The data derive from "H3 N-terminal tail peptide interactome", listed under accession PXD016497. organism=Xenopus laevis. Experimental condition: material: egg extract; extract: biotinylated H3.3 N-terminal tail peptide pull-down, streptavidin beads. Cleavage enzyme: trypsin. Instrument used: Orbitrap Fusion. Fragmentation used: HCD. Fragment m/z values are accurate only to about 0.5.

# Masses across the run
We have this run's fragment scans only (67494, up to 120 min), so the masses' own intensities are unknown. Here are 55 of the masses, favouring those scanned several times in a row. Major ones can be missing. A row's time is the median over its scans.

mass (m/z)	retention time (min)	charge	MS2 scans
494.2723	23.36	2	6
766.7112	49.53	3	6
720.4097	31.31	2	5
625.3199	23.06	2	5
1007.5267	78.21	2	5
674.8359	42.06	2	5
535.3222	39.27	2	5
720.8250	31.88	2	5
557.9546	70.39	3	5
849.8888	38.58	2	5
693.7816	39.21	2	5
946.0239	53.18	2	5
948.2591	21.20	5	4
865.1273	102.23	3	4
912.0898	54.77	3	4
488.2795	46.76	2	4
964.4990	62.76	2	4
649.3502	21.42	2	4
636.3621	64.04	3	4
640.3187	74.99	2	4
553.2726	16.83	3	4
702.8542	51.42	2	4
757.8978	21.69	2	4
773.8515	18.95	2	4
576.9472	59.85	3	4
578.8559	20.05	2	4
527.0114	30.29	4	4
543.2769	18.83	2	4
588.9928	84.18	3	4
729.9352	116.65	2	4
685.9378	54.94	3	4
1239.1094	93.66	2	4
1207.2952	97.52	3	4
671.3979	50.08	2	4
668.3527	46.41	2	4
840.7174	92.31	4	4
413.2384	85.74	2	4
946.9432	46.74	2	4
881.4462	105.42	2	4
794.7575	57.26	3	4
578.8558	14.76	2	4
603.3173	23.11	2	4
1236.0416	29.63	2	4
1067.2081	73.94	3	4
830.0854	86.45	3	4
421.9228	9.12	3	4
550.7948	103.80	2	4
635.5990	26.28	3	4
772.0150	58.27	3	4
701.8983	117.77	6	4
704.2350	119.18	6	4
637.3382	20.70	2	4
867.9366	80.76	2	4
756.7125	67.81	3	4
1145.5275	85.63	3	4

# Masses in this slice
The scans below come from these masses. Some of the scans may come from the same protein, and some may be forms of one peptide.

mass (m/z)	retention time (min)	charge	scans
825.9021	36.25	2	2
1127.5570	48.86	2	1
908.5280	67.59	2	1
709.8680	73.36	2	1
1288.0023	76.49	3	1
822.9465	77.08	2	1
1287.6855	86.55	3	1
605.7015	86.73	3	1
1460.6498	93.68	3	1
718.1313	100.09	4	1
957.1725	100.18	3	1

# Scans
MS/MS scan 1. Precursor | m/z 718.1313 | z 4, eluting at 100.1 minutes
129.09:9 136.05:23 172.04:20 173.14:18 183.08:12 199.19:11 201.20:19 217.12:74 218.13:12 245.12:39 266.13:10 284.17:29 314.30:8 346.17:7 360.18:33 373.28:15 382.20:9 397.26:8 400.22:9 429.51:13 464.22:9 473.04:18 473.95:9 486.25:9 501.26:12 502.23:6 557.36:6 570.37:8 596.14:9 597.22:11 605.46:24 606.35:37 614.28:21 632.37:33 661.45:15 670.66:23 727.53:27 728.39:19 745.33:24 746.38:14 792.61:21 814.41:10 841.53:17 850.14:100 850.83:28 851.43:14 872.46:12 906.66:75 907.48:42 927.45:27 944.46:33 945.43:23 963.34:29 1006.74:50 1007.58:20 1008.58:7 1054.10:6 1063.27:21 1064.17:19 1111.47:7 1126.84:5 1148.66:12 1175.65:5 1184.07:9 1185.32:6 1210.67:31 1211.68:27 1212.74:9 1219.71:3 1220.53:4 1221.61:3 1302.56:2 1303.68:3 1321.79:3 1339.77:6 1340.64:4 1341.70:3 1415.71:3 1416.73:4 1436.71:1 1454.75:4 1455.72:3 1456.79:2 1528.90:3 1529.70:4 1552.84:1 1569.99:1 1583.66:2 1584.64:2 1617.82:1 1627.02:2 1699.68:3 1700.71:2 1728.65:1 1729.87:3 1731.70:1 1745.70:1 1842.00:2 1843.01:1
Rank 1: MITSAAGILSLLDEDEPQLKEFALHK
Assignment confidence: 99%
Fragment matches: y14(2+) (850.14), y15(2+) (906.66), a2 (217.12), y17(2+) (1006.74), b2 (245.12), y10(2+) (606.35), b7 (632.37), y10 (1210.67), y16(2+) (963.34), y2 (284.17), y10 iso1 (1211.68), b10-H2O (927.45), b8 (745.33), y18(2+) (1063.27), b7-H2O (614.28), y13(2+) (792.61), b8 iso1 (746.38), y7 (872.46), y3(2+) (199.19), y2-H2O (266.13), y1-H2O (129.09), y21(2+) (1184.07), b5-H2O (486.25), y3 (397.26), b3 (346.17), y11 (1339.77), y18-H2O(2+) (1054.10), y11 iso1 (1340.64), y12 (1454.75), b14 (1415.71), y12 iso1 (1455.72), y11-H2O (1321.79)

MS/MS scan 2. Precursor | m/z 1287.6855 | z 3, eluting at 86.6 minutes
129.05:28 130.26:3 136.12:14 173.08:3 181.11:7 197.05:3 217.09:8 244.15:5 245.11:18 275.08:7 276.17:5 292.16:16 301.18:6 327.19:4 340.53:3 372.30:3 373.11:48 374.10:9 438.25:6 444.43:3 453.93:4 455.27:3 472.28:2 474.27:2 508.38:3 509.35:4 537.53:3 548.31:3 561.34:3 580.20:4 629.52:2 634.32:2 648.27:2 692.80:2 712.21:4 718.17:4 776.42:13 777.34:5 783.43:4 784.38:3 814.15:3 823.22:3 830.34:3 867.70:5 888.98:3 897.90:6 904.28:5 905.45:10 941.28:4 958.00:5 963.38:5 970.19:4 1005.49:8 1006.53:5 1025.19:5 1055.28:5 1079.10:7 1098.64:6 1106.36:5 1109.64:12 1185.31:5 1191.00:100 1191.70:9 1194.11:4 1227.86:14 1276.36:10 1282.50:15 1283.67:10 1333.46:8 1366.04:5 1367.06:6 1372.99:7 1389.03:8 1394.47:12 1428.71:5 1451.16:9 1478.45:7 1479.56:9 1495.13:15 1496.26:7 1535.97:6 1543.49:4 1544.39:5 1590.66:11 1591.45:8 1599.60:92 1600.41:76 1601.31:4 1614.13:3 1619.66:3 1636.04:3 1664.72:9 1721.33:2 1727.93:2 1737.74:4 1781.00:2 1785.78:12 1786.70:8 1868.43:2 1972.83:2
Rank 1: YQPFKPLSIGGIIILRDTSEEEEQLVEPVAAHGPK
Assignment confidence: 90%
Fragment matches: y33(3+) (1191.00), y30(2+) (1599.60), y1-H2O (129.05), b2 (292.16), immonium Y (136.12), y8 (776.42), y31(3+) (1109.64), y26(2+) (1394.47), y33(2+) (1785.78), y30-H2O(2+) or y30-NH3(2+) (1590.66), y9 (905.45), y27(2+) (1451.16), b2-NH3 (275.08), b24(2+) (1372.99), y4 (438.25), y3 (301.18), y8 iso1 (777.34), y2 (244.15), b27(2+) (1543.49), y6 (580.20), y5 (509.35), b32(2+) (1781.00)

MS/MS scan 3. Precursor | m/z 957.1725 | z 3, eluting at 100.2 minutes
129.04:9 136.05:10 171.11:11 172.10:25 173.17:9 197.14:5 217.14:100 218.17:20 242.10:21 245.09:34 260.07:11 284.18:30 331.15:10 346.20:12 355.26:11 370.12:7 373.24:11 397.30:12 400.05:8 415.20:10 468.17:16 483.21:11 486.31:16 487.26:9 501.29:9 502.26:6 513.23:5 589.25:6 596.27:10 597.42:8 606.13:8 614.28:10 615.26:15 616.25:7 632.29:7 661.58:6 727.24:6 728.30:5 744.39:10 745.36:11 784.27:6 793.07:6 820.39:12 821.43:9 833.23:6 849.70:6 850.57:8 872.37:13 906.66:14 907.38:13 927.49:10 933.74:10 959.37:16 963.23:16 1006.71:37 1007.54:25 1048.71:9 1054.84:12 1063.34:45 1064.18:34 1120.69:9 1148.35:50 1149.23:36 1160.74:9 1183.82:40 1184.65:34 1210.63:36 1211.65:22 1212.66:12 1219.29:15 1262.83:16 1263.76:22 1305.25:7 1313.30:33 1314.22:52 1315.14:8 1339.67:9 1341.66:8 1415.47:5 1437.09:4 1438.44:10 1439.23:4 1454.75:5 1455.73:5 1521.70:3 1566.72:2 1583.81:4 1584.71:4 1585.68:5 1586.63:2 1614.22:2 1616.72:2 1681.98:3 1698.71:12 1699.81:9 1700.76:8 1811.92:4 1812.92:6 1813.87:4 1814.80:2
The same neutral mass as scan 1, at another charge and at about the same time. The peaks in common include that scan's y7, y10, y11, y12, y15(2+), y16(2+), y17(2+) and y21(2+).
Rank 1: MITSAAGILSLLDEDEPQLKEFALHK
Assignment confidence: 99%
Fragment matches: a2 (217.14), y20(2+) (1148.35), y18(2+) or b20(2+) (1063.34), y21(2+) (1183.82), y17(2+) (1006.71), y10 (1210.63), b2 (245.09), y24(2+) (1313.30), y2 (284.18), y10 iso1 (1211.65), y4 (468.17), y23(2+) (1262.83), y16(2+) (963.23), y5 (615.26), y22(2+) (1219.29), y15(2+) (906.66), y7 (872.37), b3 (346.20), y3 (397.30), y14 (1698.71), b8 (745.36), b10-H2O (927.49), b4-H2O (415.20), y6 (744.39), b7-H2O (614.28), y11 (1339.67), y14 iso1 (1699.81), y1-H2O (129.04), y5 iso1 (616.25), b7 (632.29), y12 iso1 (1455.73), y12 (1454.75), y13 (1583.81), y13 iso1 (1584.71), y15 (1811.92), y13-NH3 (1566.72)

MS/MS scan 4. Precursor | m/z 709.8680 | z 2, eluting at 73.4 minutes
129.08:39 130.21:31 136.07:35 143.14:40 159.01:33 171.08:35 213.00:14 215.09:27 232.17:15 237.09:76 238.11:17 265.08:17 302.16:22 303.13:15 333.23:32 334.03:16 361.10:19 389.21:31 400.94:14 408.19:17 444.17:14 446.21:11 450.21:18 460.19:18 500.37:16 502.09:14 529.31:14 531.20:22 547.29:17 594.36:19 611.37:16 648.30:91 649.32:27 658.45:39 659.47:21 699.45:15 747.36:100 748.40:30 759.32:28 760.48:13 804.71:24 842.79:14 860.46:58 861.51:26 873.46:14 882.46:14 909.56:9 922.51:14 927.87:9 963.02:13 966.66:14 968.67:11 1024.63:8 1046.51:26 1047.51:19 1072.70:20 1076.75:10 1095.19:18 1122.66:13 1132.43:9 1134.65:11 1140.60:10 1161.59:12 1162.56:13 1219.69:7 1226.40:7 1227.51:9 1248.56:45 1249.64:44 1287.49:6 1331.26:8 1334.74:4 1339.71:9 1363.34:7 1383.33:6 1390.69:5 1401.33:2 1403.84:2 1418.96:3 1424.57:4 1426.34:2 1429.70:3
Rank 1: AVSDWLVTSVEGR
Assignment confidence: 99%
Fragment matches: y7 (747.36), y6 (648.30), y8 (860.46), y11 (1248.56), y11 iso1 (1249.64), a2 (143.14), b2 (171.08), immonium W (159.01), y7 iso1 (748.40), y6 iso1 (649.32), y2-NH3 (215.09), y9 (1046.51), y8 iso1 (861.51), a5 (531.20), y3 (361.10), y9 iso1 (1047.51), y4 (460.19), y5 (547.29), y2 (232.17), y5-H2O (529.31), y10 (1161.59)

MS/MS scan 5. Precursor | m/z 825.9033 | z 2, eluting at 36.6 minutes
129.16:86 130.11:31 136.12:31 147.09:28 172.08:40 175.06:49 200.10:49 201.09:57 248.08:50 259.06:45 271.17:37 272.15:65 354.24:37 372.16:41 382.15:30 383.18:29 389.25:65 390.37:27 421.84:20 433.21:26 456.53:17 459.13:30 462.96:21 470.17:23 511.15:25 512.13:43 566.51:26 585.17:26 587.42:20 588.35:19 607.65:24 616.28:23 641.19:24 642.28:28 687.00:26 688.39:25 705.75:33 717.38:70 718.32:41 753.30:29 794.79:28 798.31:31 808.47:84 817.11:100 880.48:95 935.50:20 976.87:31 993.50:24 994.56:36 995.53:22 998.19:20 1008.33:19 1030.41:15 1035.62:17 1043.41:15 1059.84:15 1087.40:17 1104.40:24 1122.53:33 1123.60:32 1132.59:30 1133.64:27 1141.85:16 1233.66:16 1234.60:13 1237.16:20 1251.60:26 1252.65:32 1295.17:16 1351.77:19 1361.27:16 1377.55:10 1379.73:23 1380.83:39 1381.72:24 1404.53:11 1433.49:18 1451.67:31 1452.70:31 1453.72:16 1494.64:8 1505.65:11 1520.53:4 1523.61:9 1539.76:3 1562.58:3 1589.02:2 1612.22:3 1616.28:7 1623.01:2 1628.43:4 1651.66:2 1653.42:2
Rank 1: QAAEEEIYTNLNQK
Assignment confidence: 99%
Fragment matches: parent-H2O(2+) (817.11), y7 (880.48), y1-H2O (129.16), y6 (717.38), y3 (389.25), b2 (200.10), b5-NH3 (512.13), y6 iso1 (718.32), a4 or y3-NH3 (372.16), a2 (172.08), y11 (1380.83), b3 (271.17), y9 (1122.53), immonium Y (136.12), y12 iso1 (1452.70), y12 (1451.67), b4-H2O (382.15), b10-NH3 (1132.59), y1 (147.09), b10-NH3 iso1 (1133.64), y10 (1251.60), b5-H2O (511.15), b6-NH3 (641.19), y8 (993.50), y11 iso1 (1381.72), y5 (616.28), b9 (1035.62), y10-H2O (1233.66), y10-H2O iso1 (1234.60)

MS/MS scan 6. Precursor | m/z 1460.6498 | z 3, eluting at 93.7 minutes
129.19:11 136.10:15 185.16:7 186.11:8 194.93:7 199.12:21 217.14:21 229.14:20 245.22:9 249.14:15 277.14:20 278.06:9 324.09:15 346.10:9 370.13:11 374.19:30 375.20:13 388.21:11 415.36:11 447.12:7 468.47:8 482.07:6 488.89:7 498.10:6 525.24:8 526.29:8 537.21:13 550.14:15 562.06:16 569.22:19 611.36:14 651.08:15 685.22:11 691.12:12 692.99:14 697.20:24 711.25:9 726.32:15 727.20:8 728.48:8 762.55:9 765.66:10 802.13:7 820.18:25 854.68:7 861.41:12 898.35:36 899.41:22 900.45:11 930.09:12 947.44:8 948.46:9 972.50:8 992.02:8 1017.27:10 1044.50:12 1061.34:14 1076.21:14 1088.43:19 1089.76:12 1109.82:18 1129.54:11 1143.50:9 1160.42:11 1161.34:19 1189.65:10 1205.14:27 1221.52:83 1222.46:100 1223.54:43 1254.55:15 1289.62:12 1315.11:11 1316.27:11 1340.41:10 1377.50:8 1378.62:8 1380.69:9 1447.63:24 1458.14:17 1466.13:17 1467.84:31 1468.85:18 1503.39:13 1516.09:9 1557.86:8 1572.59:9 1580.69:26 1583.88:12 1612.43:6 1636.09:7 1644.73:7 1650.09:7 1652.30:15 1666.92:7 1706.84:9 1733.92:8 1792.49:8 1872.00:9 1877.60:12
Rank 1: DTSEEEEQLVEPVAAHGPKIEEEEQEPEPPEPFEYIDD
Assignment confidence: 90%
Fragment matches: y20-H2O(2+) (1222.46), y10 (1221.52), y7 (898.35), b28(2+) (1580.69), b7 (820.18), y12 (1447.63), y7 iso1 (899.41), b2 (217.14), b2-H2O (199.12), b26-H2O(2+) (1458.14), b5 (562.06), immonium Y (136.10), y2 (249.14), b9 (1061.34), b11 (1289.62), b6 (691.12), b10 (1160.42), b8 (948.46), b10-NH3 (1143.50), y4 (525.24), b7-H2O (802.13)

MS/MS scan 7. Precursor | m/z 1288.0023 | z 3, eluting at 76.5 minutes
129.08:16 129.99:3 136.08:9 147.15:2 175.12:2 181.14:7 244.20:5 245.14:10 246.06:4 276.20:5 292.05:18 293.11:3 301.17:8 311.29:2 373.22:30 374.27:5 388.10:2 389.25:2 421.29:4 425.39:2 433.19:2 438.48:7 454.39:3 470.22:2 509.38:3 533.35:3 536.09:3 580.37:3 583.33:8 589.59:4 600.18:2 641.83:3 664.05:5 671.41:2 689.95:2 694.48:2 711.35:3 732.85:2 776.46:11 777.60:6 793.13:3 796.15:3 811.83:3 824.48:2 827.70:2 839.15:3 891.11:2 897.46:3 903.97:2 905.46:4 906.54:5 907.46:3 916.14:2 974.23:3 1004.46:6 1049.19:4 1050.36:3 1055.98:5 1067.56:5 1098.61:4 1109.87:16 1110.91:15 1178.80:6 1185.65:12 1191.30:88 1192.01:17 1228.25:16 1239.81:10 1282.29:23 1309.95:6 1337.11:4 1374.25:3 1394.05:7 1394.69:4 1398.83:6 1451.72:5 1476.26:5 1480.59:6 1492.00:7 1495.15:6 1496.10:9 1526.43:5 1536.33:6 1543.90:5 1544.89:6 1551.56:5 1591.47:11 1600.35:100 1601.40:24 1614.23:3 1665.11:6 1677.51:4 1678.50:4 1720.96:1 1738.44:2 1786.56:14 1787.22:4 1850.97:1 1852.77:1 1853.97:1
Rank 1: YQPFKPLSNGGIIILRDTSEEEEQLVEPVAAHGPK
Assignment confidence: 99%
Fragment matches: y33(3+) (1191.30), parent-H2O(3+) (1282.29), b2 (292.05), y1-H2O (129.08), y31(3+) (1109.87), y8 (776.46), immonium Y (136.08), y3 (301.17), y10 (1004.46), y8 iso1 (777.60), b13-NH3 (1398.83), b27(2+) (1543.90), y29(2+) (1551.56), y2 (244.20), b30(2+) (1677.51), y4-NH3 (421.29), y9 (905.46), y6 (580.37), y5 (509.38), y1 (147.15), b3 (389.25)

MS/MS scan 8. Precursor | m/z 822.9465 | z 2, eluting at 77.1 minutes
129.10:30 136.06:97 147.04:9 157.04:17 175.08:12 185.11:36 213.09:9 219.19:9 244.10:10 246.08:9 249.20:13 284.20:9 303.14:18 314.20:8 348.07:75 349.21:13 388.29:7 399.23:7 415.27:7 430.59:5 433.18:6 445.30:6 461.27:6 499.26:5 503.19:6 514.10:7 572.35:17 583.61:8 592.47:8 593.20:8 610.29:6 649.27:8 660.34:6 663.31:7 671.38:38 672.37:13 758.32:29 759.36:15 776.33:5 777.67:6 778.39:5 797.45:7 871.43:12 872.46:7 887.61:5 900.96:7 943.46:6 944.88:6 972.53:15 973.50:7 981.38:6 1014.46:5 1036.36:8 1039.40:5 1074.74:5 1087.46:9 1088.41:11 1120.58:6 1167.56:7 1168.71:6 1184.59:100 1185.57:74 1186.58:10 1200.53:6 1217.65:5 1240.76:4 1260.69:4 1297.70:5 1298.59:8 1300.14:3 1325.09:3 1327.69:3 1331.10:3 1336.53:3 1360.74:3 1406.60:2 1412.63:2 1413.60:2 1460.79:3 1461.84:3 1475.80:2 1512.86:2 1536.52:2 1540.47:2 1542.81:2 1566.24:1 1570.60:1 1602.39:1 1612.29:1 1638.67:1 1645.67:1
Rank 1: ALYLPDTLSPADQLK
Assignment confidence: 99%
Fragment matches: y11 (1184.59), immonium Y (136.06), b3 (348.07), y11 iso1 (1185.57), y6 (671.38), b2 (185.11), y1-H2O (129.10), y7 (758.32), a2 (157.04), y9 (972.53), y7 iso1 (759.36), y6 iso1 (672.37), y8 (871.43), y1 (147.04), y10 (1087.46), y11(2+) (593.20), y12(2+) (649.27), y3 (388.29), y11-NH3 (1167.56), y9 iso1 (973.50), y8 iso1 (872.46), y4 (503.19), y11-NH3 iso1 (1168.71), b4 (461.27), a4 (433.18), y12 (1297.70), y14-H2O(2+) (778.39), y13 (1460.79), y13 iso1 (1461.84)

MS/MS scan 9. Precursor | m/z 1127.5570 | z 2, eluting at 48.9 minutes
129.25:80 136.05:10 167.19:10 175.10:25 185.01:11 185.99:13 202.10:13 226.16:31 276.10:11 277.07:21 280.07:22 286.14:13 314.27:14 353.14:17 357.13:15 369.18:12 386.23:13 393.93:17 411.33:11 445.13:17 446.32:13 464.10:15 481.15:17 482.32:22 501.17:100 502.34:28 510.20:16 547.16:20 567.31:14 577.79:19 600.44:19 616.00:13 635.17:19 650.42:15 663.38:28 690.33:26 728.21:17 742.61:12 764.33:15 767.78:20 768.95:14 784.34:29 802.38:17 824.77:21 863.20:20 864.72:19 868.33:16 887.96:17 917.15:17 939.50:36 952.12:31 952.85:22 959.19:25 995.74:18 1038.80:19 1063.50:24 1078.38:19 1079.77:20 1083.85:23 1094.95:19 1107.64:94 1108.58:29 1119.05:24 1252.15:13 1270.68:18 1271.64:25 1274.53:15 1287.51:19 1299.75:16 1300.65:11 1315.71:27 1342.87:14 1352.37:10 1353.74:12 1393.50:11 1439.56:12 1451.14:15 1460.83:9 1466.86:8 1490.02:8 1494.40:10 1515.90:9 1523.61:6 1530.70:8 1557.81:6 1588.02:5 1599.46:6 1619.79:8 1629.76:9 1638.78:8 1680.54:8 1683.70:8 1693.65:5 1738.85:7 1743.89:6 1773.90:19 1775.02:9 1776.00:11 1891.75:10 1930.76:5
Rank 1: SNC[+47.9847]KPSTFAYPAPLEVPKEK
Assignment confidence: 90%
Fragment matches: y4 (501.17), y10 (1107.64), y1-H2O (129.25), y8 (939.50), y10 iso1 (1108.58), y4 iso1 (502.34), b12 (1315.71), y5 (600.44), y16 (1773.90), y11 (1270.68), b3 (353.14), b4 (481.15), b4-NH3 (464.10), y3-H2O (386.23), b2 (202.10), y2 (276.10), b2-NH3 (185.01), immonium Y (136.05), y16 iso1 (1775.02)

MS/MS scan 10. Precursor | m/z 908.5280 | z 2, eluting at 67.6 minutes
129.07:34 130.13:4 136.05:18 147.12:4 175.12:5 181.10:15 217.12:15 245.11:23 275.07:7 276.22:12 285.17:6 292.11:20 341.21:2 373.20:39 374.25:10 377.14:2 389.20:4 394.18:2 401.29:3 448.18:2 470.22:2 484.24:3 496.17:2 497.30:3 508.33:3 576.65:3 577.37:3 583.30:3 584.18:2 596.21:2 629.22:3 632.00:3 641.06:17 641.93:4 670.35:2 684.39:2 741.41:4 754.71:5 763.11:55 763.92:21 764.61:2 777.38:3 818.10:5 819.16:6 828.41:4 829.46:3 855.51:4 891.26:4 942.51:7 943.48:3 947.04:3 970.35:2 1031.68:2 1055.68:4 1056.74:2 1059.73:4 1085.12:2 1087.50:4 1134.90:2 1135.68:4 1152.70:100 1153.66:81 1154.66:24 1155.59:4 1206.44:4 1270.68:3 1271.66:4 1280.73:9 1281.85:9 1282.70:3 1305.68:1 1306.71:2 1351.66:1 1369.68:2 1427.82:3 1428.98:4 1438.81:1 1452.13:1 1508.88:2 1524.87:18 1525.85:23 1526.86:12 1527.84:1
Rank 1: YQPFKPLSNGGIIILR
Assignment confidence: 99%
Fragment matches: y11 (1152.70), y11 iso1 (1153.66), y14(2+) (763.11), b2 (292.11), y14 (1524.87), y12(2+) (641.06), y12 (1280.73), y12 iso1 (1281.85), y9 (942.51), b2-NH3 (275.07), y1 (175.12), y10 (1055.68), y11-NH3 (1135.68), y7 (741.41), b3 (389.20), y8 (855.51), y4-NH3 (497.30), y13 (1427.82), y3 (401.29), a4 (508.33), y6 (684.39), y10 iso1 (1056.74)

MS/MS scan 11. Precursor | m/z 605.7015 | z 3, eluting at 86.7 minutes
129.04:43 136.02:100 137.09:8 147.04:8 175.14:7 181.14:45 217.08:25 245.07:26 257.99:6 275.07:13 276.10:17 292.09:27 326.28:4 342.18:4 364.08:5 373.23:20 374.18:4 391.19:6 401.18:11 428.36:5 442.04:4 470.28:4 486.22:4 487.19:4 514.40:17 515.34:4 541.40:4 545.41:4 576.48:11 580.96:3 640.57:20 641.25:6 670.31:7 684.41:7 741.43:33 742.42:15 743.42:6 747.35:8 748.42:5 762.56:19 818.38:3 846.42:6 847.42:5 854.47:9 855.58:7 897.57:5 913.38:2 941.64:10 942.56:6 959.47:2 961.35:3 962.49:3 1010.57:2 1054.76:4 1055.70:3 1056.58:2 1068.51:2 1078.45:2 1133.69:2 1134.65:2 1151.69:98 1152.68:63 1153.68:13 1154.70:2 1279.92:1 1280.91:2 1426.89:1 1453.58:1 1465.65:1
Against scan 2, the neutral mass is about 2045.95 Da lighter. Recurring here: that scan's b2. Shifted by that mass, divided by the ion's charge: that scan's y30(2+) to 576.48 (y11(2+) here), y33(2+) to 762.56 (y14(2+) here).
Rank 1: YQPFKPLSIGGIIILR
Assignment confidence: 99%
Fragment matches: immonium Y (136.02), y11 (1151.69), y11 iso1 (1152.68), y7 (741.43), b2 (292.09), y12(2+) (640.57), y14(2+) (762.56), y4 (514.40), y7 iso1 (742.42), b2-NH3 (275.07), y11(2+) (576.48), y3 (401.18), y9 (941.64), y8 (854.47), y1 (175.14), y6 (684.41), a7 (846.42), y9 iso1 (942.56), y4 iso1 (515.34), y10 (1054.76), y10 iso1 (1055.70), b8 (961.35), y11-H2O (1133.69), y13 (1426.89), y12 (1279.92)

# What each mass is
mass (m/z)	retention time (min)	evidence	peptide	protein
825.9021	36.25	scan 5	QAAEEEIYTNLNQK	exoc6b.S
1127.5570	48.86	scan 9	SNC[+47.9847]KPSTFAYPAPLEVPKEK	psmd1.L
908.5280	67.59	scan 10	YQPFKPLSNGGIIILR	psmd1.L
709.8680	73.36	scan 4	AVSDWLVTSVEGR	ncln.L
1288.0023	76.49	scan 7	YQPFKPLSNGGIIILRDTSEEEEQLVEPVAAHGPK	psmd1.L
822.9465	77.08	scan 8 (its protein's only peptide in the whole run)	ALYLPDTLSPADQLK	letm1.S (rests on one peptide)
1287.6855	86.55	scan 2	YQPFKPLSIGGIIILRDTSEEEEQLVEPVAAHGPK	a variant or close relative of psmd1.L
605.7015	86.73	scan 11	YQPFKPLSIGGIIILR	a variant or close relative of psmd1.L
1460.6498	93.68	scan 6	DTSEEEEQLVEPVAAHGPKIEEEEQEPEPPEPFEYIDD	psmd1.L
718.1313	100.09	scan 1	MITSAAGILSLLDEDEPQLKEFALHK	psmd1.L
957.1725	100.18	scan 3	MITSAAGILSLLDEDEPQLKEFALHK	psmd1.L

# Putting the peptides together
- Scans 1, 2, 3, 6, 7, 9, 10 and 11: 7 peptides of 26S proteasome non-ATPase regulatory subunit 1 (psmd1.L, Q4V874) or of its close relatives.